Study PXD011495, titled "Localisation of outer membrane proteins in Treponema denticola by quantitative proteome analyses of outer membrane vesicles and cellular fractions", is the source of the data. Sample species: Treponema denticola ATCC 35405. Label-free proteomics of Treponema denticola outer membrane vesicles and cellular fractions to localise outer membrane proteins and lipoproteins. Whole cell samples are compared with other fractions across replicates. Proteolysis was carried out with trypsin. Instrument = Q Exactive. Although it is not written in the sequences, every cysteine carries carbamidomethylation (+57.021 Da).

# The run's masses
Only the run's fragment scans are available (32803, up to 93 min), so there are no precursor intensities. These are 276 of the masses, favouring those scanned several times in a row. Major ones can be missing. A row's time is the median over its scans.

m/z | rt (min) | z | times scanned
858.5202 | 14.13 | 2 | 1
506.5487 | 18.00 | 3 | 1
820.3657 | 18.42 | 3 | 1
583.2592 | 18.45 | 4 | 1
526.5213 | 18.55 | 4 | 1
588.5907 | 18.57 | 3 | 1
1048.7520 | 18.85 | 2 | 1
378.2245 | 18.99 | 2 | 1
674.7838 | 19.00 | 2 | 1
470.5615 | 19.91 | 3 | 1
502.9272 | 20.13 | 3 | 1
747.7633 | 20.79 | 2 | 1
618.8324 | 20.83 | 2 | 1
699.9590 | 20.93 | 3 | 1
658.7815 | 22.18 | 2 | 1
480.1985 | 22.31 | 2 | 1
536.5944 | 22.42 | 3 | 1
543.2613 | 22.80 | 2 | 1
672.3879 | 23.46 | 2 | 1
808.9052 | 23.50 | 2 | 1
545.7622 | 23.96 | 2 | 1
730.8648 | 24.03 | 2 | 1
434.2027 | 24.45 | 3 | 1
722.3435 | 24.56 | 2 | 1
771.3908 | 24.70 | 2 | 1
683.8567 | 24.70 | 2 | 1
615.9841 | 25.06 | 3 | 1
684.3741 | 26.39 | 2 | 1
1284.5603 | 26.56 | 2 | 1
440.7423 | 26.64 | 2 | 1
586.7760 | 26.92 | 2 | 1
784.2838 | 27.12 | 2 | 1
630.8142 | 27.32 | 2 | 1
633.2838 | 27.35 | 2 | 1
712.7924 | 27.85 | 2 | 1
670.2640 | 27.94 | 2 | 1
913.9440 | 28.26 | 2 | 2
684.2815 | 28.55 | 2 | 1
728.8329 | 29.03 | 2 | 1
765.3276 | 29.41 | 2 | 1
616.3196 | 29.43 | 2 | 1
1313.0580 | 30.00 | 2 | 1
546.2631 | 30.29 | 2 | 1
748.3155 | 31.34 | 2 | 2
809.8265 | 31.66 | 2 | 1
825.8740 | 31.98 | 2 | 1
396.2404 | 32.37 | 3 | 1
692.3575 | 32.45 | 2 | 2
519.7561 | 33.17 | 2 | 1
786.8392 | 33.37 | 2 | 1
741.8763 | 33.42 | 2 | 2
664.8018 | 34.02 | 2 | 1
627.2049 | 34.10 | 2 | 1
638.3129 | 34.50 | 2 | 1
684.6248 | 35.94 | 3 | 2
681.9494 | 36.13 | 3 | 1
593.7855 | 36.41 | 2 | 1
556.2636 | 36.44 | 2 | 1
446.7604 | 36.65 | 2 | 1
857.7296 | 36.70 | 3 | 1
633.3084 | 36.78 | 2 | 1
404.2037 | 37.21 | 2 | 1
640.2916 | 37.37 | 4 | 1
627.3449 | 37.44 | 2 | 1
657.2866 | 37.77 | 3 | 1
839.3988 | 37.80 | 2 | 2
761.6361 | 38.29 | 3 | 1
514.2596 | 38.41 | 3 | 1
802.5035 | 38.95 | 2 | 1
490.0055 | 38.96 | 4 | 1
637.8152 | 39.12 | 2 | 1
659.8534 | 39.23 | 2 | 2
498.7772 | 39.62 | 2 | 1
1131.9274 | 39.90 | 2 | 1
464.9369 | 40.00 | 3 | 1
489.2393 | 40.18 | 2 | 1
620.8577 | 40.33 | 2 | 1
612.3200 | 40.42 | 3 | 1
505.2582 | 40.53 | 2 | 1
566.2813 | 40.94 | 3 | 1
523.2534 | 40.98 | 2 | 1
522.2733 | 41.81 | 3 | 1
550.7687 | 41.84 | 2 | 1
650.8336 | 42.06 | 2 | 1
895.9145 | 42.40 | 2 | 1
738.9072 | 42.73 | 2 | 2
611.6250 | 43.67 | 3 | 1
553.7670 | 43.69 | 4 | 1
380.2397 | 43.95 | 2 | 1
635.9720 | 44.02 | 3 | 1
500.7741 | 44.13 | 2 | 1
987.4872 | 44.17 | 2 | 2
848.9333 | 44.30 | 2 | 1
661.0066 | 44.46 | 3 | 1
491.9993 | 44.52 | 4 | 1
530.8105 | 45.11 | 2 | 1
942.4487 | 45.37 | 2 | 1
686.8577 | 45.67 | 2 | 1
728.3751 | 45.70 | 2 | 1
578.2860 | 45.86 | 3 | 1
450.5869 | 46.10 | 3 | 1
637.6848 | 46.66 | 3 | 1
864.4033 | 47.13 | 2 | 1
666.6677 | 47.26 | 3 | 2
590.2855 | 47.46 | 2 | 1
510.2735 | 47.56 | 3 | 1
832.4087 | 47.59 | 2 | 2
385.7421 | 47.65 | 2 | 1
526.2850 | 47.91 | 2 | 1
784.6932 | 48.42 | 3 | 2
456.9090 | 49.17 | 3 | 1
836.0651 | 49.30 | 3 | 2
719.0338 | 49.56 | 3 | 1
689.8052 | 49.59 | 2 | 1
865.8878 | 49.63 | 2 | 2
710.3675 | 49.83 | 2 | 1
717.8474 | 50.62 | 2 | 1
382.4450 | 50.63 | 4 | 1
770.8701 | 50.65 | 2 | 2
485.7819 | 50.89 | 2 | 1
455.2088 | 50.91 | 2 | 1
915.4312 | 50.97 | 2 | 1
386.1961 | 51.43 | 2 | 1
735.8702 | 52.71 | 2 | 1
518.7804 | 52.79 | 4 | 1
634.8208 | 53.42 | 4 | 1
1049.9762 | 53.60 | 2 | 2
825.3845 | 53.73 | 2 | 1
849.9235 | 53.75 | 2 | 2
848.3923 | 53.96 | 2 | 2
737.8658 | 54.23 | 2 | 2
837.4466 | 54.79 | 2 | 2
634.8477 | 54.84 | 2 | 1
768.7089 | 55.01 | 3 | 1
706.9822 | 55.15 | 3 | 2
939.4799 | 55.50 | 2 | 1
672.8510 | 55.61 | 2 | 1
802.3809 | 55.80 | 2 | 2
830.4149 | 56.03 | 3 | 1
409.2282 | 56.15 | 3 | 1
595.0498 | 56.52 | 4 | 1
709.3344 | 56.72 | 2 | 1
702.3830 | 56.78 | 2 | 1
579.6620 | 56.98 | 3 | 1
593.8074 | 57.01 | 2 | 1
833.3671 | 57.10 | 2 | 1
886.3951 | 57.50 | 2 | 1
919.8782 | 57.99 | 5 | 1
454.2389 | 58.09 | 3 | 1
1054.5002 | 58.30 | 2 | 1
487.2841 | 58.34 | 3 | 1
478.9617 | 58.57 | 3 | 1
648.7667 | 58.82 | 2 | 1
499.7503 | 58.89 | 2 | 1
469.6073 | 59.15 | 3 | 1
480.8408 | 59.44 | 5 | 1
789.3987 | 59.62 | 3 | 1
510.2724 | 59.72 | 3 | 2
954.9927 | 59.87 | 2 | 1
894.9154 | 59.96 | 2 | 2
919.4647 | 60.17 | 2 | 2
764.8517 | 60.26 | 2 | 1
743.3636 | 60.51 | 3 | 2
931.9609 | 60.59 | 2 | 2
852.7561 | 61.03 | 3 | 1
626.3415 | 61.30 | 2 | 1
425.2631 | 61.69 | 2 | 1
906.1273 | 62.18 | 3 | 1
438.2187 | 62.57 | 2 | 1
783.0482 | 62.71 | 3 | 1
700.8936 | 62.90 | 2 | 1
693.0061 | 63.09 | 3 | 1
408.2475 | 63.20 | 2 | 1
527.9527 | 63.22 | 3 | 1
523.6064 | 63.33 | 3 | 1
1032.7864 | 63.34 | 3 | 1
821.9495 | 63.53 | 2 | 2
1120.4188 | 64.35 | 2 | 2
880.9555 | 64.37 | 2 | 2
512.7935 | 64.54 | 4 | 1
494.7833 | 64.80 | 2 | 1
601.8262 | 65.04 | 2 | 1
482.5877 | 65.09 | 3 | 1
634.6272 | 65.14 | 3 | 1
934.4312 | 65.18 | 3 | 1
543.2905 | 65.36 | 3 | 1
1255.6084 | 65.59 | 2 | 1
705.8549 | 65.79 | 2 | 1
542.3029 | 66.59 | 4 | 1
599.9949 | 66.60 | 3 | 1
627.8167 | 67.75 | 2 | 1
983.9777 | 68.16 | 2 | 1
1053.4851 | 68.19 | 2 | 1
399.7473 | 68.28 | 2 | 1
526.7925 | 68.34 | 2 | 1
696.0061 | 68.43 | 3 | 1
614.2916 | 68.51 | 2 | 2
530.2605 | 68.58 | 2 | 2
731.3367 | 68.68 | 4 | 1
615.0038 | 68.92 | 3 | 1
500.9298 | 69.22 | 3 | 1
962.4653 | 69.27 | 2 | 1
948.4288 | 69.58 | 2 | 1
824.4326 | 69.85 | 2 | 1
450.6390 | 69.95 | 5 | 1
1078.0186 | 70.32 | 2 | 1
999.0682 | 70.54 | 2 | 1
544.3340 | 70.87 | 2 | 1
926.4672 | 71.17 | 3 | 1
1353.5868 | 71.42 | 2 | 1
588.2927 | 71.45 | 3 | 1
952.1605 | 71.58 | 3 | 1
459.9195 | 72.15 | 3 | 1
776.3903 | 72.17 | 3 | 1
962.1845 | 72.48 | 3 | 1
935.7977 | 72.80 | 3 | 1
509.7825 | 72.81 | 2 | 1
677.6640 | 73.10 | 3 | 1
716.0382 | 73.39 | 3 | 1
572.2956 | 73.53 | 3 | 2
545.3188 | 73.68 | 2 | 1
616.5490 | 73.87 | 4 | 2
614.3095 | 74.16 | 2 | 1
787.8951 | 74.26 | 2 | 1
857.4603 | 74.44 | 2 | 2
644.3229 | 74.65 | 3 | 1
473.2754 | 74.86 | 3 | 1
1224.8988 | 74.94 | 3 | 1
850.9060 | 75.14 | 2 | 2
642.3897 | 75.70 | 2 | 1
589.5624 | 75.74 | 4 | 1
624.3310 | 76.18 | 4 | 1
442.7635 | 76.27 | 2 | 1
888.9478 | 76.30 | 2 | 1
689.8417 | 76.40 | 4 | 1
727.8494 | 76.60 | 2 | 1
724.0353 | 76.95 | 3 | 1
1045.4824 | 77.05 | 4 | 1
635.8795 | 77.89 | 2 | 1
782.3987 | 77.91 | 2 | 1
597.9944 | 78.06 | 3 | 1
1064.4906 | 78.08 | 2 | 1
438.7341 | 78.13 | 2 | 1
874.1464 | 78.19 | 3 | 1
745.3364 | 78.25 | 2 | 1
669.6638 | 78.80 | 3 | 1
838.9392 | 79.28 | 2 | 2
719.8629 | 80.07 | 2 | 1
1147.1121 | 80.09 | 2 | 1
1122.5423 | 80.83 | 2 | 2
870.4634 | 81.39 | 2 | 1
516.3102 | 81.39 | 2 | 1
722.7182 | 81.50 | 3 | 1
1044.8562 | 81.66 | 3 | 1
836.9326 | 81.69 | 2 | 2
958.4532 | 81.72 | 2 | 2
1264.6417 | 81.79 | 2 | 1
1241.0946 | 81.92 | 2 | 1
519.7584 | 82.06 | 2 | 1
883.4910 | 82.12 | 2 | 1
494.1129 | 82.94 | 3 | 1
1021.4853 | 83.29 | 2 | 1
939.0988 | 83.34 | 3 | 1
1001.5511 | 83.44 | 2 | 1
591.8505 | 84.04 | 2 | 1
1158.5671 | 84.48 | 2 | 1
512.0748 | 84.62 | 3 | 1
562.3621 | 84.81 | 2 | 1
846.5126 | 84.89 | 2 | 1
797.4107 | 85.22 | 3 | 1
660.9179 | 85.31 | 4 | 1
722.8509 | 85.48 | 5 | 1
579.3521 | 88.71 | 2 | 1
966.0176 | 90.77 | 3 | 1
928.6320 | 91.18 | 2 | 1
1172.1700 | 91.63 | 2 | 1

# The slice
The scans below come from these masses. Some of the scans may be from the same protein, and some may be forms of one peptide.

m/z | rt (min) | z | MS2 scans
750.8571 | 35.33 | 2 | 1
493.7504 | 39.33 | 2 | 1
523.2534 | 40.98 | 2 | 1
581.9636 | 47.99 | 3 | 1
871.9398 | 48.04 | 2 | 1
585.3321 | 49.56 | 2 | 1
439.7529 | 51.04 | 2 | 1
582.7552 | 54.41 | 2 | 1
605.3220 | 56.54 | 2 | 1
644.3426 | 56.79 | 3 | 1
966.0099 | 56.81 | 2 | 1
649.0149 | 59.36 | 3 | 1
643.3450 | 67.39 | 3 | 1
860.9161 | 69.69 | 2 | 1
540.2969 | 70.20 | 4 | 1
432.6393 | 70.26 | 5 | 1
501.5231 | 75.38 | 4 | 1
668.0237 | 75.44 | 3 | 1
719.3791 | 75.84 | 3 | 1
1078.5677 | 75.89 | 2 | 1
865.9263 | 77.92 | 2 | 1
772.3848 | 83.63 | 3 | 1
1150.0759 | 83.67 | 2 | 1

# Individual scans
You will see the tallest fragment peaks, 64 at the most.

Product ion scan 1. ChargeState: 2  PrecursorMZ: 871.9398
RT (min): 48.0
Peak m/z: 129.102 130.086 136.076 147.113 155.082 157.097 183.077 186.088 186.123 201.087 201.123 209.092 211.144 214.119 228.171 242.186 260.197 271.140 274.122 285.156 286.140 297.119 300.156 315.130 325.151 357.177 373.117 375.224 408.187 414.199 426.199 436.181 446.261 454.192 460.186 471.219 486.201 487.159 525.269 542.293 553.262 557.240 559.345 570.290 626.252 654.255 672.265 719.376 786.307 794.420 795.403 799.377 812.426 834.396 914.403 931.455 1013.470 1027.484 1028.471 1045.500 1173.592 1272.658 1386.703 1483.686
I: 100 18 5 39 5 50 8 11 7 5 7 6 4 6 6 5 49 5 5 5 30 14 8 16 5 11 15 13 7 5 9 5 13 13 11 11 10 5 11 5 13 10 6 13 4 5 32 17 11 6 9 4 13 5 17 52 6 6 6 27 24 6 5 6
Sequence: GVEANVKNPDCLADIK
Estimated probability: 99%
Peak labels:
m/z 147.113: y1
m/z 260.197: y2
m/z 375.224: y3
m/z 446.261: y4
m/z 559.345: y5
m/z 719.376: y6
m/z 834.396: y7
m/z 931.455: y8
m/z 1045.500: y9
m/z 1173.592: y10
m/z 1272.658: y11
m/z 1386.703: y12
m/z 157.097: b2
m/z 286.140: b3
m/z 357.177: b4
m/z 471.219: b5
m/z 570.290: b6
m/z 812.426: b8
m/z 1483.686: b14
m/z 130.086: y1-NH3
m/z 242.186: y2-H2O
m/z 1027.484: y9-H2O
m/z 1028.471: y9-NH3
m/z 454.192: b5-NH3
m/z 553.262: b6-NH3
m/z 794.420: b8-H2O
m/z 795.403: b8-NH3
m/z 129.102: a2
m/z 542.293: a6
m/z 183.077: internal EA-H2O
m/z 186.088: internal AN
m/z 186.123: internal NV-CO
m/z 201.087: internal EA
m/z 214.119: internal NV
m/z 228.171: internal VK
m/z 274.122: internal CL
m/z 285.156: internal ANV
m/z 297.119: internal EAN-H2O
m/z 300.156: internal VEA
m/z 315.130: internal EAN
m/z 373.117: internal PDC
m/z 414.199: internal VEAN
m/z 460.186: internal DCLA
m/z 486.201: internal PDCL
m/z 487.159: internal NPDC
m/z 557.240: internal PDCLA
m/z 672.265: internal PDCLAD

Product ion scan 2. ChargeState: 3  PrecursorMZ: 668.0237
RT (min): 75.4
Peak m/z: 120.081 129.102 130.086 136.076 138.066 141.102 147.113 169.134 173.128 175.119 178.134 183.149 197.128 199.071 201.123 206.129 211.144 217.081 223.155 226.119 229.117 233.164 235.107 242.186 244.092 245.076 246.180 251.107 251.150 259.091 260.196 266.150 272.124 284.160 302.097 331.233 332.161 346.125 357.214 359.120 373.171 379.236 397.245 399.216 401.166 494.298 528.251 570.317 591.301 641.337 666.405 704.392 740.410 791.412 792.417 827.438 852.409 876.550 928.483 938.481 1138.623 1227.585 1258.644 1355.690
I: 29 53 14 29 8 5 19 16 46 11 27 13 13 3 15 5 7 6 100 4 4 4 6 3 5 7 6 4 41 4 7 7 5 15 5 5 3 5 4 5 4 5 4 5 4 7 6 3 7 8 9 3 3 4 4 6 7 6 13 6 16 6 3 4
Sequence: HIPVSLKDFINEDYAIK
Estimated probability: 99%
Peak labels:
m/z 147.113: y1
m/z 260.196: y2
m/z 331.233: y3
m/z 494.298: y4
m/z 852.409: y7
m/z 1227.585: y10
m/z 1355.690: y11
m/z 251.150: b2
m/z 928.483: b16^2
m/z 129.102: y1-H2O
m/z 130.086: y1-NH3
m/z 242.186: y2-H2O
m/z 379.236: b7-H2O^2
m/z 223.155: a2
m/z 169.134: internal PV-CO
m/z 173.128: internal SL-CO
m/z 183.149: internal IP-CO
m/z 197.128: internal PV
m/z 201.123: internal SL
m/z 211.144: internal IP
m/z 217.081: internal ED-CO
m/z 235.107: internal YA
m/z 244.092: internal NE
m/z 245.076: internal ED
m/z 266.150: internal PVS-H2O
m/z 284.160: internal PVS
m/z 357.214: internal LKD
m/z 359.120: internal NED
m/z 397.245: internal IPVS
m/z 120.081: Imm-F
m/z 136.076: Imm-Y

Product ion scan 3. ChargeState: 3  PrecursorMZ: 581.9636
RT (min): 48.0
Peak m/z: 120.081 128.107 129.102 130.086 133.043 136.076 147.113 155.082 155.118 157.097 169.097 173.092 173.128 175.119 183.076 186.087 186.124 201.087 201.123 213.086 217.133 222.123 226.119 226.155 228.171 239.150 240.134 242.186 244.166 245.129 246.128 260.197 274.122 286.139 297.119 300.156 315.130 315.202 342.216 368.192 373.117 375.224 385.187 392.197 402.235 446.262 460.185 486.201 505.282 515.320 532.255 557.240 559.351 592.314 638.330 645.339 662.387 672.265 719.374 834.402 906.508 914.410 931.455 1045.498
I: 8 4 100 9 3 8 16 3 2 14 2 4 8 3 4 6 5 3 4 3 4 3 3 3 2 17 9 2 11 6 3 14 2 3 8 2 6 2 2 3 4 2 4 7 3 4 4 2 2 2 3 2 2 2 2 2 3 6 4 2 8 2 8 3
Sequence: GVEANVKNPDCLADIK via the M+1 peak
Estimated probability: 99%
Peak labels:
m/z 147.113: y1
m/z 260.197: y2
m/z 375.224: y3
m/z 446.262: y4
m/z 559.351: y5
m/z 719.374: y6
m/z 834.402: y7
m/z 931.455: y8
m/z 1045.498: y9
m/z 157.097: b2
m/z 286.139: b3
m/z 130.086: y1-NH3
m/z 242.186: y2-H2O
m/z 129.102: a2
m/z 173.092: internal EA-CO
m/z 183.076: internal EA-H2O
m/z 186.087: internal AN
m/z 201.087: internal EA
m/z 213.086: internal PD
m/z 228.171: internal VK
m/z 246.128: internal CL-CO
m/z 274.122: internal CL
m/z 297.119: internal EAN-H2O
m/z 300.156: internal VEA
m/z 315.130: internal EAN
m/z 342.216: internal NVK
m/z 373.117: internal PDC
m/z 460.185: internal DCLA
m/z 486.201: internal PDCL
m/z 557.240: internal PDCLA
m/z 672.265: internal PDCLAD
m/z 133.043: Imm-C(cam)

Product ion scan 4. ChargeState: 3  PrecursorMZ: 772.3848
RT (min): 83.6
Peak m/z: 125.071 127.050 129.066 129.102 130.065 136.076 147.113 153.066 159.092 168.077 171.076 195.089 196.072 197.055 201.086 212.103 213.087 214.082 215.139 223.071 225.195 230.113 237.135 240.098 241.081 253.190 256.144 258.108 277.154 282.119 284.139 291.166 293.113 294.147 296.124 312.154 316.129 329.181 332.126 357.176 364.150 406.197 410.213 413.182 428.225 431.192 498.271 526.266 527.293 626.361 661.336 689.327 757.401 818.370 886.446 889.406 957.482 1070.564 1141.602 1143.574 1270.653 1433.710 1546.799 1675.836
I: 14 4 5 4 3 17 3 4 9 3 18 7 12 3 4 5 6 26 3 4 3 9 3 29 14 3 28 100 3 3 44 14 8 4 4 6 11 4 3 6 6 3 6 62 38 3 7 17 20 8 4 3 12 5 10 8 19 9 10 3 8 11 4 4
Sequence: [Acetyl]-TNVPWEIYEALAEMVVHGSK
Estimated probability: 80%
Peak labels:
m/z 147.113: y1
m/z 291.166: y3
m/z 428.225: y4
m/z 527.293: y5
m/z 626.361: y6
m/z 757.401: y7
m/z 886.446: y8
m/z 957.482: y9
m/z 1070.564: y10
m/z 1141.602: y11
m/z 1270.653: y12
m/z 1433.710: y13
m/z 1546.799: y14
m/z 1675.836: y15
m/z 258.108: b2
m/z 357.176: b3
m/z 129.102: y1-H2O
m/z 410.213: y4-H2O
m/z 240.098: b2-H2O
m/z 241.081: b2-NH3
m/z 230.113: a2
m/z 329.181: a3
m/z 195.089: internal HG
m/z 201.086: internal EA
m/z 237.135: internal VH
m/z 256.144: internal PW-CO
m/z 277.154: internal IY
m/z 282.119: internal HGS
m/z 284.139: internal PW
m/z 293.113: internal YE
m/z 316.129: internal WE
m/z 332.126: internal AEM
m/z 364.150: internal YEA
m/z 406.197: internal EIY
m/z 413.182: internal PWE
m/z 431.192: internal AEMV
m/z 526.266: internal PWEI
m/z 689.327: internal PWEIY
m/z 818.370: internal PWEIYE
m/z 136.076: Imm-Y
m/z 159.092: Imm-W

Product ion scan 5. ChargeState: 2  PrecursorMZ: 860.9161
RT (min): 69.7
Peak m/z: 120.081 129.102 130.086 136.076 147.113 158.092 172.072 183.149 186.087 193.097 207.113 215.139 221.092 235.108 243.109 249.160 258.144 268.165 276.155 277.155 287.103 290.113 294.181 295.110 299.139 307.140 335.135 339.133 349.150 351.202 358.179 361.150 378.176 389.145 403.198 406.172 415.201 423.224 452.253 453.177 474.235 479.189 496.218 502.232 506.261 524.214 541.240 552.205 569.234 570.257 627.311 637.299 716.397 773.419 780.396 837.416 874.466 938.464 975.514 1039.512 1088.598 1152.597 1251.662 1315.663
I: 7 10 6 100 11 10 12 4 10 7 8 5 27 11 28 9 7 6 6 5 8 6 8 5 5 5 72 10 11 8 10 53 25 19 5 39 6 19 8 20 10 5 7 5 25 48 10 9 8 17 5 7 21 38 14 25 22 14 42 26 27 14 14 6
Sequence: YGNAYITTGPLM[Oxidation]FEK
Estimated probability: 99%
Peak labels:
m/z 147.113: y1
m/z 276.155: y2
m/z 423.224: y3
m/z 570.257: y4
m/z 780.396: y6
m/z 837.416: y7
m/z 938.464: y8
m/z 1039.512: y9
m/z 1152.597: y10
m/z 1315.663: y11
m/z 221.092: b2
m/z 335.135: b3
m/z 406.172: b4
m/z 569.234: b5
m/z 129.102: y1-H2O
m/z 130.086: y1-NH3
m/z 258.144: y2-H2O
m/z 506.261: y4-CH4SO
m/z 716.397: y6-CH4SO
m/z 773.419: y7-CH4SO
m/z 874.466: y8-CH4SO
m/z 975.514: y9-CH4SO
m/z 1088.598: y10-CH4SO
m/z 1251.662: y11-CH4SO
m/z 389.145: b4-NH3
m/z 552.205: b5-NH3
m/z 193.097: a2
m/z 307.140: a3
m/z 378.176: a4
m/z 541.240: a5
m/z 158.092: internal NA-CO
m/z 172.072: internal GN
m/z 186.087: internal NA
m/z 207.113: internal AY-CO
m/z 215.139: internal IT
m/z 235.108: internal AY
m/z 243.109: internal GNA
m/z 249.160: internal YI-CO
m/z 268.165: internal GPL
m/z 277.155: internal YI
m/z 295.110: internal M[Oxidation]F
m/z 349.150: internal NAY
m/z 358.179: internal PLM[Oxidation]
m/z 415.201: internal GPLM[Oxidation]
m/z 120.081: Imm-F
m/z 136.076: Imm-Y

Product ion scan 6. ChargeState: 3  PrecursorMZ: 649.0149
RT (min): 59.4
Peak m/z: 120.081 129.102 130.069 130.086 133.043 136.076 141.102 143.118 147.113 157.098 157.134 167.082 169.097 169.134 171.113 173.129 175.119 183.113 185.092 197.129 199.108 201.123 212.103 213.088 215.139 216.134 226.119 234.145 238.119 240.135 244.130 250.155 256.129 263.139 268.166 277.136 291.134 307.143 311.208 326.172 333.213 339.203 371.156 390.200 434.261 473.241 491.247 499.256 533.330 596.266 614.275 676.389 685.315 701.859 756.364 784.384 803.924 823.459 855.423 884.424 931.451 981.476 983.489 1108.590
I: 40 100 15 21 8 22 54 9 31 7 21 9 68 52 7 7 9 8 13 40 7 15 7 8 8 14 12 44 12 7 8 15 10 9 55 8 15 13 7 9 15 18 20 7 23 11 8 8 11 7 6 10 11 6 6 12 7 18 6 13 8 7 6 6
Sequence: APVAPSADKDAVFE[Methyl]VTVSK
Estimated probability: 90%
Peak labels:
m/z 147.113: y1
m/z 234.145: y2
m/z 333.213: y3
m/z 434.261: y4
m/z 533.330: y5
m/z 676.389: y6
m/z 823.459: y7
m/z 1108.590: y10
m/z 803.924: y15^2
m/z 169.097: b2
m/z 268.166: b3
m/z 339.203: b4
m/z 129.102: y1-H2O
m/z 130.086: y1-NH3
m/z 216.134: y2-H2O
m/z 250.155: b3-H2O
m/z 141.102: a2
m/z 311.208: a4
m/z 143.118: internal VA-CO
m/z 157.098: internal PS-CO
m/z 167.082: internal PS-H2O
m/z 169.134: internal PV-CO
m/z 171.113: internal VA
m/z 173.129: internal VT-CO
m/z 183.113: internal VT-H2O
m/z 185.092: internal PS
m/z 197.129: internal PV
m/z 201.123: internal VT
m/z 238.119: internal APS-H2O
m/z 244.130: internal DK
m/z 256.129: internal APS
m/z 263.139: internal FE[Methyl]-CO
m/z 291.134: internal FE[Methyl]
m/z 371.156: internal PSAD
m/z 390.200: internal VFE[Methyl]
m/z 491.247: internal FE[Methyl]VT
m/z 614.275: internal PSADKD
m/z 120.081: Imm-F

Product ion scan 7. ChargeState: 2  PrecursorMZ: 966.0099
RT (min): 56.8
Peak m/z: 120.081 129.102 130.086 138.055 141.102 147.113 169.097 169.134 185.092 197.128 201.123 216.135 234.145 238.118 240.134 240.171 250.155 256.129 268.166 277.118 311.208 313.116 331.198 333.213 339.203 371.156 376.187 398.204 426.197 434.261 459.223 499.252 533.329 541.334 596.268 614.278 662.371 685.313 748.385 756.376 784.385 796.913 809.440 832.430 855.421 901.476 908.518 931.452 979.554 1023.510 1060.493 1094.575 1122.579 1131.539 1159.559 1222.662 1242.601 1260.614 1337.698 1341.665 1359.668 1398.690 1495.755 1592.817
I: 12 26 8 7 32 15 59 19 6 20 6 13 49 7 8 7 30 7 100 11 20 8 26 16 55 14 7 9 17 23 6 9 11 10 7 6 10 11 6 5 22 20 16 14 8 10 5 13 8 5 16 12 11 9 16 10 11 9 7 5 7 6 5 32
Compared with scan 6, this peptide measures about 14.02 Da lighter. Shared peaks include scan 6's b2, b3, b4, y1, y2, y3, y4 and y5. Shifted by that mass, divided by the ion's charge: scan 6's y6 to 662.371, y7 to 809.440, y10 to 1094.575, y15^2 to 796.913.
Sequence: APVAPSADKDAVFEVTVSK
Estimated probability: 99%
Peak labels:
m/z 147.113: y1
m/z 234.145: y2
m/z 333.213: y3
m/z 434.261: y4
m/z 533.329: y5
m/z 662.371: y6
m/z 809.440: y7
m/z 979.554: y9
m/z 1094.575: y10
m/z 1222.662: y11
m/z 1337.698: y12
m/z 1495.755: y14
m/z 748.385: y14^2
m/z 1592.817: y15
m/z 796.913: y15^2
m/z 832.430: y16^2
m/z 169.097: b2
m/z 268.166: b3
m/z 339.203: b4
m/z 1023.510: b11
m/z 1122.579: b12
m/z 1398.690: b14
m/z 129.102: y1-H2O
m/z 130.086: y1-NH3
m/z 216.135: y2-H2O
m/z 250.155: b3-H2O
m/z 141.102: a2
m/z 240.171: a3
m/z 311.208: a4
m/z 169.134: internal PV-CO
m/z 185.092: internal PS
m/z 197.128: internal PV
m/z 201.123: internal VT
m/z 238.118: internal APS-H2O
m/z 256.129: internal APS
m/z 277.118: internal FE
m/z 371.156: internal PSAD
m/z 376.187: internal VFE
m/z 499.252: internal PSADK
m/z 614.278: internal PSADKD
m/z 120.081: Imm-F

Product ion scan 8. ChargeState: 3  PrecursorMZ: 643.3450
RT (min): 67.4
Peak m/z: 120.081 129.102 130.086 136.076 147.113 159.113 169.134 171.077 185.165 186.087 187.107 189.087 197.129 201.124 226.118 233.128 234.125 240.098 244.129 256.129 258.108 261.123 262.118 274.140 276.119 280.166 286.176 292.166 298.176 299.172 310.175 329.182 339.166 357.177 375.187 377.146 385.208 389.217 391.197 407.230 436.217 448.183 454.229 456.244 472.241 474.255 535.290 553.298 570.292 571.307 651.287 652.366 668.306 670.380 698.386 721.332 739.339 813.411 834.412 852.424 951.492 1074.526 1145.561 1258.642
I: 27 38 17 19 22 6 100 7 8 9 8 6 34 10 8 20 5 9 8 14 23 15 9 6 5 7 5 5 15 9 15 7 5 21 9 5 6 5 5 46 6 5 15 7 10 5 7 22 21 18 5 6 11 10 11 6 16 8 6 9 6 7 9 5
Sequence: PVTSSVVLANFDKYPYK
Estimated probability: 99%
Peak labels:
m/z 147.113: y1
m/z 310.175: y2
m/z 407.230: y3
m/z 570.292: y4
m/z 698.386: y5
m/z 813.411: y6
m/z 1074.526: y8
m/z 1145.561: y9
m/z 1258.642: y10
m/z 197.129: b2
m/z 298.176: b3
m/z 385.208: b4
m/z 472.241: b5
m/z 571.307: b6
m/z 670.380: b7
m/z 129.102: y1-H2O
m/z 130.086: y1-NH3
m/z 292.166: y2-H2O
m/z 389.217: y3-H2O
m/z 280.166: b3-H2O
m/z 454.229: b5-H2O
m/z 553.298: b6-H2O
m/z 652.366: b7-H2O
m/z 169.134: a2
m/z 159.113: internal SV-CO
m/z 171.077: internal TS-H2O
m/z 186.087: internal AN
m/z 187.107: internal SV
m/z 189.087: internal TS
m/z 201.124: internal VT
m/z 233.128: internal YP-CO
m/z 234.125: internal NF-CO
m/z 244.129: internal DK
m/z 256.129: internal SSV-H2O
m/z 258.108: internal TSS-H2O
m/z 261.123: internal YP
m/z 262.118: internal NF
m/z 274.140: internal SSV
m/z 276.119: internal TSS
m/z 286.176: internal SVV
m/z 299.172: internal LAN
m/z 375.187: internal VTSS
m/z 377.146: internal NFD
m/z 391.197: internal FDK
m/z 448.183: internal ANFD
m/z 120.081: Imm-F
m/z 136.076: Imm-Y

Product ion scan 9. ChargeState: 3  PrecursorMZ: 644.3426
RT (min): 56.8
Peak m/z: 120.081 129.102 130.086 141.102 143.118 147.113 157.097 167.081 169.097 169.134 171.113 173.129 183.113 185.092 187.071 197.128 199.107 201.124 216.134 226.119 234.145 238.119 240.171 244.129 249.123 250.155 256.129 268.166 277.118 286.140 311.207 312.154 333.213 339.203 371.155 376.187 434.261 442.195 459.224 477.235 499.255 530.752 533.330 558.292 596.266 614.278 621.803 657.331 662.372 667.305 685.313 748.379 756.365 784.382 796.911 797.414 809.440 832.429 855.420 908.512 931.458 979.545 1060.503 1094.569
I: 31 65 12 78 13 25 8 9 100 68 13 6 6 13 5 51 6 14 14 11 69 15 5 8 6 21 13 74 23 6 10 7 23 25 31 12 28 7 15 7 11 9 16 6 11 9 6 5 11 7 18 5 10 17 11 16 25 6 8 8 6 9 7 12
Same neutral mass as scan 7, at another charge and at about the same time. The peaks in common include scan 7's y5, y6, y7, y9, y10, y14^2, y15^2 and y16^2.
Sequence: APVAPSADKDAVFEVTVSK
Estimated probability: 99%
Peak labels:
m/z 147.113: y1
m/z 234.145: y2
m/z 333.213: y3
m/z 434.261: y4
m/z 533.330: y5
m/z 662.372: y6
m/z 809.440: y7
m/z 908.512: y8
m/z 979.545: y9
m/z 1094.569: y10
m/z 748.379: y14^2
m/z 796.911: y15^2
m/z 832.429: y16^2
m/z 169.097: b2
m/z 268.166: b3
m/z 339.203: b4
m/z 129.102: y1-H2O
m/z 130.086: y1-NH3
m/z 216.134: y2-H2O
m/z 250.155: b3-H2O
m/z 141.102: a2
m/z 240.171: a3
m/z 311.207: a4
m/z 143.118: internal VA-CO
m/z 157.097: internal PS-CO
m/z 167.081: internal PS-H2O
m/z 169.134: internal PV-CO
m/z 171.113: internal VA
m/z 173.129: internal VT-CO
m/z 183.113: internal VT-H2O
m/z 185.092: internal PS
m/z 187.071: internal AD
m/z 197.128: internal PV
m/z 201.124: internal VT
m/z 238.119: internal APS-H2O
m/z 244.129: internal DK
m/z 249.123: internal FE-CO
m/z 256.129: internal APS
m/z 277.118: internal FE
m/z 286.140: internal DAV
m/z 371.155: internal PSAD
m/z 376.187: internal VFE
m/z 477.235: internal FEVT
m/z 499.255: internal PSADK
m/z 614.278: internal PSADKD
m/z 120.081: Imm-F
m/z 797.414: y15^2+i

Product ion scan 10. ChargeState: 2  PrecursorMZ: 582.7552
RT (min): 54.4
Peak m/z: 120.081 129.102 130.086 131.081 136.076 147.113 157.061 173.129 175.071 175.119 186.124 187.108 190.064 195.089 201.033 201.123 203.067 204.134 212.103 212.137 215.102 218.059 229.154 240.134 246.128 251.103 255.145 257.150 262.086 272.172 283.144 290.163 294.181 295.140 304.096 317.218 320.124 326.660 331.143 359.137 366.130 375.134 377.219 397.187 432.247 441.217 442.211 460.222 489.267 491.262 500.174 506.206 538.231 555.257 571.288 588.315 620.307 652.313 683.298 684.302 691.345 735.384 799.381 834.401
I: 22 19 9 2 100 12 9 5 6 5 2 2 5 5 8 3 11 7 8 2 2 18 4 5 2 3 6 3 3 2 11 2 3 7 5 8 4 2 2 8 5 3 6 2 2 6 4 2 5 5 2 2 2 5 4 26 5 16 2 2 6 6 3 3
Sequence: SDYFPNM[Oxidation]FK
Estimated probability: 99%
Peak labels:
m/z 147.113: y1
m/z 294.181: y2
m/z 441.217: y3
m/z 555.257: y4
m/z 652.313: y5
m/z 326.660: y5^2
m/z 799.381: y6
m/z 203.067: b2
m/z 366.130: b3
m/z 129.102: y1-H2O
m/z 130.086: y1-NH3
m/z 377.219: y3-CH4SO
m/z 491.262: y4-CH4SO
m/z 538.231: y4-NH3
m/z 588.315: y5-CH4SO
m/z 735.384: y6-CH4SO
m/z 175.071: a2
m/z 212.103: internal PN
m/z 262.086: internal NM[Oxidation]
m/z 359.137: internal PNM[Oxidation]
m/z 506.206: internal FPNM[Oxidation]
m/z 120.081: Imm-F
m/z 136.076: Imm-Y

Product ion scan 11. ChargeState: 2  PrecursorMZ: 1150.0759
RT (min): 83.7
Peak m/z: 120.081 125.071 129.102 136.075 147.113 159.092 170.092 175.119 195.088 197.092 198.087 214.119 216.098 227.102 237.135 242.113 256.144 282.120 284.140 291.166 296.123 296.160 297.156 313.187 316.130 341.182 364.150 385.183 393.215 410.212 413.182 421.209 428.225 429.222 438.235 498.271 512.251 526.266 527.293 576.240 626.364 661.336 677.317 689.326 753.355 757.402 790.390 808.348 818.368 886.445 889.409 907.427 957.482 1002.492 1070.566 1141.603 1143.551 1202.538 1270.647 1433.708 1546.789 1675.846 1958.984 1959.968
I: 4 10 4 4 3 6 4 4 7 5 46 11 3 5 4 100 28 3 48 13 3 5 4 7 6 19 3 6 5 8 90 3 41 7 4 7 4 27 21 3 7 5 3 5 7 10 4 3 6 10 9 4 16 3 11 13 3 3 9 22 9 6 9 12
Sequence: [Delta:H(2)C(2)]-TNVPWEIYEALAEMVVHGSK
Estimated probability: 60%
Peak labels:
m/z 147.113: y1
m/z 291.166: y3
m/z 428.225: y4
m/z 527.293: y5
m/z 626.364: y6
m/z 757.402: y7
m/z 886.445: y8
m/z 957.482: y9
m/z 1070.566: y10
m/z 1141.603: y11
m/z 1270.647: y12
m/z 1433.708: y13
m/z 1546.789: y14
m/z 1675.846: y15
m/z 1958.984: y17
m/z 242.113: b2
m/z 341.182: b3
m/z 438.235: b4
m/z 753.355: b6
m/z 129.102: y1-H2O
m/z 410.212: y4-H2O
m/z 421.209: b4-NH3
m/z 214.119: a2
m/z 313.187: a3
m/z 195.088: internal HG
m/z 237.135: internal VH
m/z 256.144: internal PW-CO
m/z 282.120: internal HGS
m/z 284.140: internal PW
m/z 316.130: internal WE
m/z 364.150: internal YEA
m/z 413.182: internal PWE
m/z 512.251: internal VPWE
m/z 526.266: internal PWEI
m/z 689.326: internal PWEIY
m/z 818.368: internal PWEIYE
m/z 136.075: Imm-Y
m/z 159.092: Imm-W

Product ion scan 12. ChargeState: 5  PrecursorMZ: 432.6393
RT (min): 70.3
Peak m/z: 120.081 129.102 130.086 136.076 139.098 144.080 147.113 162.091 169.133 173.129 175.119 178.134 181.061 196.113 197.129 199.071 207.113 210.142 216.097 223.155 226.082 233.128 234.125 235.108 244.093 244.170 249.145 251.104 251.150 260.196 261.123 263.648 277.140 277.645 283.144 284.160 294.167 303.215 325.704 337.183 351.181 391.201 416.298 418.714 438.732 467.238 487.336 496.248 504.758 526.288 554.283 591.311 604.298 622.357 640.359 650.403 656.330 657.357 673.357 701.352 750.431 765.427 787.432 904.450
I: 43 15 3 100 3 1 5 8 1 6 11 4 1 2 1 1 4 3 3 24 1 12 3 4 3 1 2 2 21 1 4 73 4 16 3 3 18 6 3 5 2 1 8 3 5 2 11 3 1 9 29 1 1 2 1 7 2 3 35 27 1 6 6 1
Sequence: HIPVSLKDFINEDYAIKR via the M+1 peak
Estimated probability: 90%
Peak labels:
m/z 175.119: y1
m/z 303.215: y2
m/z 416.298: y3
m/z 487.336: y4
m/z 244.170: y4^2
m/z 650.403: y5
m/z 325.704: y5^2
m/z 765.427: y6
m/z 504.758: y8^2
m/z 251.150: b2
m/z 438.732: y7-H2O^2
m/z 496.248: y8-NH3^2
m/z 223.155: a2
m/z 169.133: internal PV-CO
m/z 197.129: internal PV
m/z 207.113: internal YA-CO
m/z 216.097: internal NE-CO
m/z 226.082: internal NE-H2O
m/z 235.108: internal YA
m/z 244.093: internal NE
m/z 284.160: internal PVS
m/z 391.201: internal KDF
m/z 120.081: Imm-F
m/z 136.076: Imm-Y

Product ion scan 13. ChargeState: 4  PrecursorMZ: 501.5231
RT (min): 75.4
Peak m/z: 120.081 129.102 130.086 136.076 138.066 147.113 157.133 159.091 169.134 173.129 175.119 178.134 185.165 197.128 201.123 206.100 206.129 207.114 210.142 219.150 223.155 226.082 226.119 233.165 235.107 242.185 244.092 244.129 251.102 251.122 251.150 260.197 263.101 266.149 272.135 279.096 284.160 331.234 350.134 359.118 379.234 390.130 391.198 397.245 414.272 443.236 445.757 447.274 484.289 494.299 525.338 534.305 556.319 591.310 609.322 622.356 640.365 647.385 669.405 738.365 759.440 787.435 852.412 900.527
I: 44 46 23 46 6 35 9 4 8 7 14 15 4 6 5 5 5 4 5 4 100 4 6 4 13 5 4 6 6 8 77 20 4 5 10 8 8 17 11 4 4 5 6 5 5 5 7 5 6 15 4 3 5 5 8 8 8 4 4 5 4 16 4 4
Sequence: HIPVSLKDFINEDYAIK via the M+1 peak
Estimated probability: 99%
Peak labels:
m/z 147.113: y1
m/z 260.197: y2
m/z 331.234: y3
m/z 494.299: y4
m/z 609.322: y5
m/z 738.365: y6
m/z 852.412: y7
m/z 251.150: b2
m/z 447.274: b4
m/z 534.305: b5
m/z 647.385: b6
m/z 445.757: b8^2
m/z 129.102: y1-H2O
m/z 130.086: y1-NH3
m/z 242.185: y2-H2O
m/z 591.310: y5-H2O
m/z 379.234: b7-H2O^2
m/z 223.155: a2
m/z 169.134: internal PV-CO
m/z 173.129: internal SL-CO
m/z 197.128: internal PV
m/z 201.123: internal SL
m/z 207.114: internal YA-CO
m/z 226.082: internal NE-H2O
m/z 235.107: internal YA
m/z 244.092: internal NE
m/z 244.129: internal KD
m/z 251.102: internal DY-CO
m/z 263.101: internal DF
m/z 266.149: internal PVS-H2O
m/z 279.096: internal DY
m/z 284.160: internal PVS
m/z 350.134: internal DYA
m/z 359.118: internal NED
m/z 391.198: internal KDF
m/z 397.245: internal IPVS
m/z 525.338: internal PVSLK
m/z 640.365: internal PVSLKD
m/z 120.081: Imm-F
m/z 136.076: Imm-Y

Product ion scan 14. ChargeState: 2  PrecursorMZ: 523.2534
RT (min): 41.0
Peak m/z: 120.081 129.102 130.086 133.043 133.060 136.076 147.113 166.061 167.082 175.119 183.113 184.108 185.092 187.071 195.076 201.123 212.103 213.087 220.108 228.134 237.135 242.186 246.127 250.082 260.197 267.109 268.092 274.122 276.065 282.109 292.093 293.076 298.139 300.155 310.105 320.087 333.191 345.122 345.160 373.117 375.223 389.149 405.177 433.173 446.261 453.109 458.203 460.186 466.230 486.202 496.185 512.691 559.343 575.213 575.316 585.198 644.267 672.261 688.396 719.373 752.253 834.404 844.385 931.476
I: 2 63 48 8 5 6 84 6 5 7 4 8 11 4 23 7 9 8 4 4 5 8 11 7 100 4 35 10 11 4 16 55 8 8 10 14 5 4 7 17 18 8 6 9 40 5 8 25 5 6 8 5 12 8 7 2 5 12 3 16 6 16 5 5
Against scan 1, this peptide measures about 697.37 Da lighter. Shared peaks include scan 1's y1, y2, y3, y4, y5, y6 and y7.
Sequence: NPDCLADIK
Estimated probability: 99%
Peak labels:
m/z 147.113: y1
m/z 260.197: y2
m/z 375.223: y3
m/z 446.261: y4
m/z 559.343: y5
m/z 719.373: y6
m/z 834.404: y7
m/z 466.230: y8^2
m/z 212.103: b2
m/z 129.102: y1-H2O
m/z 130.086: y1-NH3
m/z 242.186: y2-H2O
m/z 195.076: b2-NH3
m/z 310.105: b3-NH3
m/z 184.108: a2
m/z 185.092: internal PD-CO
m/z 187.071: internal AD
m/z 213.087: internal PD
m/z 246.127: internal CL-CO
m/z 274.122: internal CL
m/z 276.065: internal DC
m/z 300.155: internal LAD
m/z 345.160: internal CLA
m/z 373.117: internal PDC
m/z 389.149: internal DCL
m/z 460.186: internal DCLA
m/z 486.202: internal PDCL
m/z 672.261: internal PDCLAD
m/z 133.043: Imm-C(cam)

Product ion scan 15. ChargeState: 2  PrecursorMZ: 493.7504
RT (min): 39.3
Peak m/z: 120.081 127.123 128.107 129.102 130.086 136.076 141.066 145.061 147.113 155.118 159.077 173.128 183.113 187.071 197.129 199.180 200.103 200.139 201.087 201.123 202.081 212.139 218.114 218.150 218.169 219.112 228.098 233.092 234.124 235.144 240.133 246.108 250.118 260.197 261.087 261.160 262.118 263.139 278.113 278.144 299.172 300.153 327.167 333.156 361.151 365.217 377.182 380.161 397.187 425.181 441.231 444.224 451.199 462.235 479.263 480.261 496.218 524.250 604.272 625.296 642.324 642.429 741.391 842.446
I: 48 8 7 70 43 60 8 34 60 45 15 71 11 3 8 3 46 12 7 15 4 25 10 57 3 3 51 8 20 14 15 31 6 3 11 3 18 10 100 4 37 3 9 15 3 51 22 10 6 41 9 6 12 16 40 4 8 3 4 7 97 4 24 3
Sequence: SGTVYNFAK
Estimated probability: 99%
Peak labels:
m/z 147.113: y1
m/z 218.150: y2
m/z 365.217: y3
m/z 479.263: y4
m/z 240.133: y4^2
m/z 642.324: y5
m/z 741.391: y6
m/z 842.446: y7
m/z 145.061: b2
m/z 246.108: b3
m/z 129.102: y1-H2O
m/z 130.086: y1-NH3
m/z 200.139: y2-H2O
m/z 201.123: y2-NH3
m/z 462.235: y4-NH3
m/z 625.296: y5-NH3
m/z 441.231: y8-H2O^2
m/z 228.098: b3-H2O
m/z 327.167: b4-H2O
m/z 604.272: b6-H2O
m/z 218.114: a3
m/z 141.066: internal GT-H2O
m/z 159.077: internal GT
m/z 219.112: internal FA
m/z 234.124: internal NF-CO
m/z 235.144: internal VY-CO
m/z 250.118: internal YN-CO
m/z 262.118: internal NF
m/z 263.139: internal VY
m/z 278.113: internal YN
m/z 333.156: internal NFA
m/z 377.182: internal VYN
m/z 425.181: internal YNF
m/z 496.218: internal YNFA
m/z 524.250: internal VYNF
m/z 120.081: Imm-F
m/z 136.076: Imm-Y

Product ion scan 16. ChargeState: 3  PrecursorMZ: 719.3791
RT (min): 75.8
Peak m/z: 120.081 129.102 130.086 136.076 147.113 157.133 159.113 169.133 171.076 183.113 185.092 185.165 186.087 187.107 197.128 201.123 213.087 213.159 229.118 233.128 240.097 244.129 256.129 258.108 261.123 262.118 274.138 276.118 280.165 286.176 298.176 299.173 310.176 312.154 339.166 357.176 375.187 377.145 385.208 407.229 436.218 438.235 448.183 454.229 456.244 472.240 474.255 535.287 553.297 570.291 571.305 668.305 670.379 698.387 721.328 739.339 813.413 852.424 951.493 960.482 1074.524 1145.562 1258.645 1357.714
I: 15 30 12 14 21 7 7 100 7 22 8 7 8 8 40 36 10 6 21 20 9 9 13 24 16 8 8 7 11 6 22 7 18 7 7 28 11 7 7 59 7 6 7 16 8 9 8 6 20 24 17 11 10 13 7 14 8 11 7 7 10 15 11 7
Against scan 8, this peptide measures about 228.10 Da heavier. Shared peaks include that scan's y2, y3, y4, y5, y6, y8, y9 and y10.
Sequence: IDPVTSSVVLANFDKYPYK
Estimated probability: 99%
Peak labels:
m/z 147.113: y1
m/z 310.176: y2
m/z 407.229: y3
m/z 570.291: y4
m/z 698.387: y5
m/z 813.413: y6
m/z 960.482: y7
m/z 1074.524: y8
m/z 1145.562: y9
m/z 1258.645: y10
m/z 1357.714: y11
m/z 229.118: b2
m/z 129.102: y1-H2O
m/z 130.086: y1-NH3
m/z 201.123: a2
m/z 298.176: a3
m/z 256.129: internal SSV-H2O
m/z 258.108: internal TSS-H2O
m/z 274.138: internal SSV
m/z 276.118: internal TSS
m/z 286.176: internal SVV
m/z 299.173: internal LAN
m/z 312.154: internal DPV
m/z 375.187: internal VTSS
m/z 377.145: internal NFD
m/z 385.208: internal PVTS
m/z 448.183: internal ANFD
m/z 472.240: internal PVTSS
m/z 571.305: internal PVTSSV
m/z 120.081: Imm-F
m/z 136.076: Imm-Y

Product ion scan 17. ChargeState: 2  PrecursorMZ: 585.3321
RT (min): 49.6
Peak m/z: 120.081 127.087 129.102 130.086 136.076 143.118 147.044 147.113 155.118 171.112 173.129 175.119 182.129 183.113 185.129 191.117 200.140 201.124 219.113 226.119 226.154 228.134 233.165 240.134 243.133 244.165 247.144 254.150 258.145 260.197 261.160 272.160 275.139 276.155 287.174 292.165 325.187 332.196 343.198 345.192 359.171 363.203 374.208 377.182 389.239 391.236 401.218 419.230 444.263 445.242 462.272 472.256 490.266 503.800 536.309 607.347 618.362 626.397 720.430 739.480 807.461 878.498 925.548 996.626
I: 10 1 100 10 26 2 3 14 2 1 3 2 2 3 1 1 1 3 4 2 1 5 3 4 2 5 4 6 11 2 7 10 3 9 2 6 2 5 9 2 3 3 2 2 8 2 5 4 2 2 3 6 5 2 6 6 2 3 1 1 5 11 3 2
Sequence: YKASIAFIEK
Estimated probability: 99%
Peak labels:
m/z 147.113: y1
m/z 276.155: y2
m/z 389.239: y3
m/z 536.309: y4
m/z 607.347: y5
m/z 720.430: y6
m/z 807.461: y7
m/z 878.498: y8
m/z 503.800: y9^2
m/z 292.165: b2
m/z 363.203: b3
m/z 129.102: y1-H2O
m/z 130.086: y1-NH3
m/z 258.145: y2-H2O
m/z 275.139: b2-NH3
m/z 345.192: b3-H2O
m/z 254.150: internal ASI-H2O
m/z 272.160: internal ASI
m/z 332.196: internal IAF
m/z 343.198: internal ASIA
m/z 419.230: internal SIAF
m/z 120.081: Imm-F
m/z 136.076: Imm-Y

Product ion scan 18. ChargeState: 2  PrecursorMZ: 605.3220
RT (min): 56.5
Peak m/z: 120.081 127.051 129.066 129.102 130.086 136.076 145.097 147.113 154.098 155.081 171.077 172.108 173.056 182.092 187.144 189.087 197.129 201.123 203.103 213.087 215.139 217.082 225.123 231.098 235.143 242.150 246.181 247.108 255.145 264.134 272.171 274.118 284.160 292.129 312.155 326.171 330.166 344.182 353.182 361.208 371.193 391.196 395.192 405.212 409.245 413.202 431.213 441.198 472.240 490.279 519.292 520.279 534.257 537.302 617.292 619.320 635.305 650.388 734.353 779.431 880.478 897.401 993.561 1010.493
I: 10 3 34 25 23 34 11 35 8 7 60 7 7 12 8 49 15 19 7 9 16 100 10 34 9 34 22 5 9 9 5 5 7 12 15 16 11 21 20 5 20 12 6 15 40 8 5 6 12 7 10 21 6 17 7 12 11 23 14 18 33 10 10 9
Sequence: TDLTEIQYVK
Estimated probability: 99%
Peak labels:
m/z 147.113: y1
m/z 246.181: y2
m/z 409.245: y3
m/z 537.302: y4
m/z 650.388: y5
m/z 779.431: y6
m/z 880.478: y7
m/z 993.561: y8
m/z 217.082: b2
m/z 330.166: b3
m/z 431.213: b4
m/z 129.102: y1-H2O
m/z 130.086: y1-NH3
m/z 519.292: y4-H2O
m/z 520.279: y4-NH3
m/z 312.155: b3-H2O
m/z 413.202: b4-H2O
m/z 189.087: a2
m/z 187.144: internal LT-CO
m/z 197.129: internal LT-H2O
m/z 203.103: internal TE-CO
m/z 213.087: internal TE-H2O
m/z 215.139: internal LT
m/z 231.098: internal TE
m/z 242.150: internal IQ
m/z 264.134: internal QY-CO
m/z 292.129: internal QY
m/z 326.171: internal LTE-H2O
m/z 344.182: internal LTE
m/z 353.182: internal EIQ-H2O
m/z 371.193: internal EIQ
m/z 391.196: internal QYV
m/z 405.212: internal IQY
m/z 472.240: internal TEIQ
m/z 534.257: internal EIQY
m/z 136.076: Imm-Y

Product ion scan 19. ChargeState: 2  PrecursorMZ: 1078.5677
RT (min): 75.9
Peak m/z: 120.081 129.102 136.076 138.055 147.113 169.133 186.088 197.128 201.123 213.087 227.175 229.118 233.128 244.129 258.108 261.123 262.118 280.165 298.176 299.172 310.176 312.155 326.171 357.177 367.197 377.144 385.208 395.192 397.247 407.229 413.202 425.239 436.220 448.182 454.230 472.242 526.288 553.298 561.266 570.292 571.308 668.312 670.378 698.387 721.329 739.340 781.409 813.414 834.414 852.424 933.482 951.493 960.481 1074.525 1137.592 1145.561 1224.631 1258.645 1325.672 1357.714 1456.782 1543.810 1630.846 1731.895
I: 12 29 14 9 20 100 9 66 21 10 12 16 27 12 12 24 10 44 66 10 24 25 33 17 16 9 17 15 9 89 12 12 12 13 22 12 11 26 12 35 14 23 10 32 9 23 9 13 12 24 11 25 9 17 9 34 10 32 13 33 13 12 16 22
The same neutral mass as scan 16, at another charge and at about the same time. Recurring here: scan 16's y4, y5, y6, y7, y8, y9, y10 and y11.
Sequence: IDPVTSSVVLANFDKYPYK
Estimated probability: 99%
Peak labels:
m/z 147.113: y1
m/z 310.176: y2
m/z 407.229: y3
m/z 570.292: y4
m/z 698.387: y5
m/z 813.414: y6
m/z 960.481: y7
m/z 1074.525: y8
m/z 1145.561: y9
m/z 1258.645: y10
m/z 1357.714: y11
m/z 1456.782: y12
m/z 1543.810: y13
m/z 1630.846: y14
m/z 1731.895: y15
m/z 229.118: b2
m/z 326.171: b3
m/z 425.239: b4
m/z 526.288: b5
m/z 129.102: y1-H2O
m/z 781.409: b8-H2O
m/z 201.123: a2
m/z 298.176: a3
m/z 397.247: a4
m/z 169.133: internal PV-CO
m/z 186.088: internal AN
m/z 197.128: internal PV
m/z 213.087: internal DP
m/z 233.128: internal YP-CO
m/z 244.129: internal DK
m/z 261.123: internal YP
m/z 262.118: internal NF
m/z 299.172: internal LAN
m/z 312.155: internal DPV
m/z 377.144: internal NFD
m/z 385.208: internal PVTS
m/z 413.202: internal DPVT
m/z 448.182: internal ANFD
m/z 472.242: internal PVTSS
m/z 571.308: internal PVTSSV
m/z 120.081: Imm-F
m/z 136.076: Imm-Y

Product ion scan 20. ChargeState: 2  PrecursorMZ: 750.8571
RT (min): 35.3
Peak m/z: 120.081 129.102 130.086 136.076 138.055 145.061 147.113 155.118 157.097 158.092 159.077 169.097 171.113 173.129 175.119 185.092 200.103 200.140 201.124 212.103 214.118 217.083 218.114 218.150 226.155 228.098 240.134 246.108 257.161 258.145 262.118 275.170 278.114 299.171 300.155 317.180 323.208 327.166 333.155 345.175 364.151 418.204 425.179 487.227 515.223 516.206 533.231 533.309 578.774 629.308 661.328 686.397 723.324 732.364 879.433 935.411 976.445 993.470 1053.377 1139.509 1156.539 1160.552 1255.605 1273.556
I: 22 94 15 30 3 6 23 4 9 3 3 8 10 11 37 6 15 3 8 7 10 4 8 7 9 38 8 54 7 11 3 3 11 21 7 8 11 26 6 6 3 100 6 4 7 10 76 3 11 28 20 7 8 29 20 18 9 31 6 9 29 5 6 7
Compared with scan 15, the neutral mass is about 514.21 Da heavier. The peaks in common include scan 15's b2 and b3. Moved by the same mass: scan 15's y1 to 661.328 (y6 here), y2 to 732.364 (y7 here), y3 to 879.433 (y8 here), y4 to 993.470 (y9 here), y5 to 1156.539 (y10 here).
Sequence: SGTVYNFAKDGGER
Estimated probability: 99%
Peak labels:
m/z 175.119: y1
m/z 418.204: y4
m/z 533.231: y5
m/z 661.328: y6
m/z 732.364: y7
m/z 879.433: y8
m/z 993.470: y9
m/z 1156.539: y10
m/z 578.774: y10^2
m/z 1255.605: y11
m/z 145.061: b2
m/z 246.108: b3
m/z 345.175: b4
m/z 158.092: y1-NH3
m/z 515.223: y5-H2O
m/z 516.206: y5-NH3
m/z 976.445: y9-NH3
m/z 1139.509: y10-NH3
m/z 228.098: b3-H2O
m/z 327.166: b4-H2O
m/z 218.114: a3
m/z 317.180: a4
m/z 159.077: internal GT
m/z 173.129: internal TV-CO
m/z 200.140: internal AK
m/z 201.124: internal TV
m/z 240.134: internal GTV-H2O
m/z 258.145: internal GTV
m/z 262.118: internal NF
m/z 278.114: internal YN
m/z 333.155: internal NFA
m/z 425.179: internal YNF
m/z 120.081: Imm-F
m/z 136.076: Imm-Y

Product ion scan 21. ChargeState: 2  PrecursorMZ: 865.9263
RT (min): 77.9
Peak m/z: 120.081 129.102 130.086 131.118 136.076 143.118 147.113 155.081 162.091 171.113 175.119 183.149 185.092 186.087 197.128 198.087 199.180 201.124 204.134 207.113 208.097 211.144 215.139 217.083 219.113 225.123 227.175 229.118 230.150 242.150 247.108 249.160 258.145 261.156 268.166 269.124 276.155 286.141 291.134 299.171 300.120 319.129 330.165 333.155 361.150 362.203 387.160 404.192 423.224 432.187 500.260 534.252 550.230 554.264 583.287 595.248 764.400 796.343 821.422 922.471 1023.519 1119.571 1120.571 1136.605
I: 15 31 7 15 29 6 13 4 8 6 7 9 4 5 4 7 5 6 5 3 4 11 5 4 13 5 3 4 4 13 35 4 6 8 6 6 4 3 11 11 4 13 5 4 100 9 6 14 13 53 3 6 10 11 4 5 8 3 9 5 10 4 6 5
Against scan 5, this peptide measures about 10.02 Da heavier. Recurring here: scan 5's y1, y2 and y3.
Sequence: [Delta:H(2)C(2)]-YGNAYITTGPLMFEK
Estimated probability: 90%
Peak labels:
m/z 147.113: y1
m/z 276.155: y2
m/z 423.224: y3
m/z 554.264: y4
m/z 764.400: y6
m/z 821.422: y7
m/z 922.471: y8
m/z 1023.519: y9
m/z 1136.605: y10
m/z 247.108: b2
m/z 361.150: b3
m/z 432.187: b4
m/z 595.248: b5
m/z 129.102: y1-H2O
m/z 130.086: y1-NH3
m/z 258.145: y2-H2O
m/z 1119.571: y10-NH3
m/z 162.091: a1
m/z 219.113: a2
m/z 333.155: a3
m/z 404.192: a4
m/z 155.081: internal GP
m/z 183.149: internal PL-CO
m/z 186.087: internal NA
m/z 197.128: internal IT-H2O
m/z 211.144: internal PL
m/z 215.139: internal IT
m/z 268.166: internal GPL
m/z 120.081: Imm-F
m/z 136.076: Imm-Y

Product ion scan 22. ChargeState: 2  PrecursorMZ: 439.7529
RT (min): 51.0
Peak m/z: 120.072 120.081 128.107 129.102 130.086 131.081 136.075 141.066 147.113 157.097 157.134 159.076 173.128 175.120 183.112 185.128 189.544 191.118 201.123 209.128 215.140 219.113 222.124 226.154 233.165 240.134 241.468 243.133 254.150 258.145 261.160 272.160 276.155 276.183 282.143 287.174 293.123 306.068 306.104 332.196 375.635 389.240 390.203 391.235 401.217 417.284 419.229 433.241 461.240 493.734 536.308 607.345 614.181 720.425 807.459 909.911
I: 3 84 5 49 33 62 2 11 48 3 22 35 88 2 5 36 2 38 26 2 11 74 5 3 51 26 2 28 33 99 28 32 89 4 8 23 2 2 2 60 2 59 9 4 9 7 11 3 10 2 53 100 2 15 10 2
Relative to scan 17, this peptide measures about 291.16 Da lighter. Recurring here: that scan's y1, y2, y3, y4, y5, y6 and y7.
Sequence: ASIAFIEK
Estimated probability: 99%
Peak labels:
m/z 147.113: y1
m/z 276.155: y2
m/z 389.240: y3
m/z 536.308: y4
m/z 607.345: y5
m/z 720.425: y6
m/z 807.459: y7
m/z 159.076: b2
m/z 272.160: b3
m/z 129.102: y1-H2O
m/z 130.086: y1-NH3
m/z 258.145: y2-H2O
m/z 141.066: b2-H2O
m/z 254.150: b3-H2O
m/z 131.081: a2
m/z 157.134: internal IA-CO
m/z 173.128: internal SI-CO
m/z 183.112: internal SI-H2O
m/z 185.128: internal IA
m/z 191.118: internal AF-CO
m/z 201.123: internal SI
m/z 215.140: internal IE-CO
m/z 219.113: internal AF
m/z 233.165: internal FI-CO
m/z 243.133: internal IE
m/z 261.160: internal FI
m/z 332.196: internal IAF
m/z 390.203: internal FIE
m/z 419.229: internal SIAF
m/z 461.240: internal AFIE
m/z 120.081: Imm-F

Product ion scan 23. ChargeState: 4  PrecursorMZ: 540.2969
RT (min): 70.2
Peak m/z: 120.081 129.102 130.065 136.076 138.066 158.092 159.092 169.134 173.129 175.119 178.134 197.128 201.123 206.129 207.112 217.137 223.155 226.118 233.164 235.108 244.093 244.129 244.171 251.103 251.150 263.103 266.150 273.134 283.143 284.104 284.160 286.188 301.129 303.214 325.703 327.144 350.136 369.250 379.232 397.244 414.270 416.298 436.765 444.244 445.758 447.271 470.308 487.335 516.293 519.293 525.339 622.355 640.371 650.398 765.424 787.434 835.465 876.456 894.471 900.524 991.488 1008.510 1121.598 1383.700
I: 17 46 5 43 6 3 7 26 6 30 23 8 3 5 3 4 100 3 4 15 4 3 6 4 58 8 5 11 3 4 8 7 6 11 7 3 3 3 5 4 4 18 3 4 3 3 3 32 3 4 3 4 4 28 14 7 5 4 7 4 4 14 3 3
Relative to scan 2, this peptide measures about 156.11 Da heavier. Recurring here: scan 2's b2. Moved by the same mass: scan 2's y1 to 303.214 (y2 here), y2 to 416.298 (y3 here), y3 to 487.335 (y4 here), y4 to 650.398 (y5 here), y7 to 1008.510 (y8 here).
Sequence: HIPVSLKDFINEDYAIKR
Estimated probability: 99%
Peak labels:
m/z 175.119: y1
m/z 303.214: y2
m/z 416.298: y3
m/z 487.335: y4
m/z 244.171: y4^2
m/z 650.398: y5
m/z 325.703: y5^2
m/z 765.424: y6
m/z 894.471: y7
m/z 1008.510: y8
m/z 1121.598: y9
m/z 1383.700: y11
m/z 251.150: b2
m/z 447.271: b4
m/z 445.758: b8^2
m/z 519.293: b9^2
m/z 158.092: y1-NH3
m/z 286.188: y2-NH3
m/z 470.308: y4-NH3
m/z 876.456: y7-H2O
m/z 991.488: y8-NH3
m/z 516.293: b5-H2O
m/z 223.155: a2
m/z 169.134: internal PV-CO
m/z 173.129: internal SL-CO
m/z 197.128: internal PV
m/z 201.123: internal SL
m/z 207.112: internal YA-CO
m/z 235.108: internal YA
m/z 244.093: internal NE
m/z 244.129: internal KD
m/z 263.103: internal DF
m/z 266.150: internal PVS-H2O
m/z 284.160: internal PVS
m/z 350.136: internal DYA
m/z 397.244: internal IPVS
m/z 444.244: internal SLKD
m/z 525.339: internal PVSLK
m/z 640.371: internal PVSLKD
m/z 120.081: Imm-F
m/z 136.076: Imm-Y

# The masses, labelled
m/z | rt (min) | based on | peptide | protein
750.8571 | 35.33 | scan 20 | SGTVYNFAKDGGER | Lipoprotein, putative (Q73NT0)
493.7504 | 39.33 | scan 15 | SGTVYNFAK | Lipoprotein, putative (Q73NT0)
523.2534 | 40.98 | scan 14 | NPDCLADIK | Lipoprotein, putative (Q73NT0)
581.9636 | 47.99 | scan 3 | GVEANVKNPDCLADIK via the M+1 peak | Lipoprotein, putative (Q73NT0)
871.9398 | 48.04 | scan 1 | GVEANVKNPDCLADIK | Lipoprotein, putative (Q73NT0)
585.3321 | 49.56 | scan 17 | YKASIAFIEK | Lipoprotein, putative (Q73NT0)
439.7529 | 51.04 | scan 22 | ASIAFIEK | Lipoprotein, putative (Q73NT0)
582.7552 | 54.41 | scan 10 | SDYFPNM[Oxidation]FK | Lipoprotein, putative (Q73NT0)
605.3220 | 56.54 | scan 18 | TDLTEIQYVK | Lipoprotein, putative (Q73NT0)
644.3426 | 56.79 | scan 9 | APVAPSADKDAVFEVTVSK | Lipoprotein, putative (Q73NT0)
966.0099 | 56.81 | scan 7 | APVAPSADKDAVFEVTVSK | Lipoprotein, putative (Q73NT0)
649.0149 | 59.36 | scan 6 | APVAPSADKDAVFE[Methyl]VTVSK | Lipoprotein, putative (Q73NT0)
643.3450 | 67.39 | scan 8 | PVTSSVVLANFDKYPYK | Lipoprotein, putative (Q73NT0)
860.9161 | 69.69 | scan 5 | YGNAYITTGPLM[Oxidation]FEK | Lipoprotein, putative (Q73NT0)
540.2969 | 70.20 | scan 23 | HIPVSLKDFINEDYAIKR | Lipoprotein, putative (Q73NT0)
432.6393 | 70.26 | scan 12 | HIPVSLKDFINEDYAIKR via the M+1 peak | Lipoprotein, putative (Q73NT0)
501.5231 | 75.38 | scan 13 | HIPVSLKDFINEDYAIK via the M+1 peak | Lipoprotein, putative (Q73NT0)
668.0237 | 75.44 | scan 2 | HIPVSLKDFINEDYAIK | Lipoprotein, putative (Q73NT0)
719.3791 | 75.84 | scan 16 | IDPVTSSVVLANFDKYPYK | Lipoprotein, putative (Q73NT0)
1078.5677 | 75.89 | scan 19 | IDPVTSSVVLANFDKYPYK | Lipoprotein, putative (Q73NT0)
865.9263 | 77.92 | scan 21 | [Delta:H(2)C(2)]-YGNAYITTGPLMFEK | Lipoprotein, putative (Q73NT0)
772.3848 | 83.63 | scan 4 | [Acetyl]-TNVPWEIYEALAEMVVHGSK (uncertain) | Lipoprotein, putative (Q73NT0), if the peptide is right
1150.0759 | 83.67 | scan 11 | [Delta:H(2)C(2)]-TNVPWEIYEALAEMVVHGSK (uncertain) | Lipoprotein, putative (Q73NT0), if the peptide is right

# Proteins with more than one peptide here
- Scans 1, 2, 3, 5, 6, 7, 8, 9, 10, 12, 13, 14, 15, 16, 17, 18, 19, 20, 21, 22 and 23: 14 peptides of Lipoprotein, putative (TDE_1072, Q73NT0). These scans cover residues 650-679 and 690-789 of its 871 residues. Scans 4 and 11 may belong here too.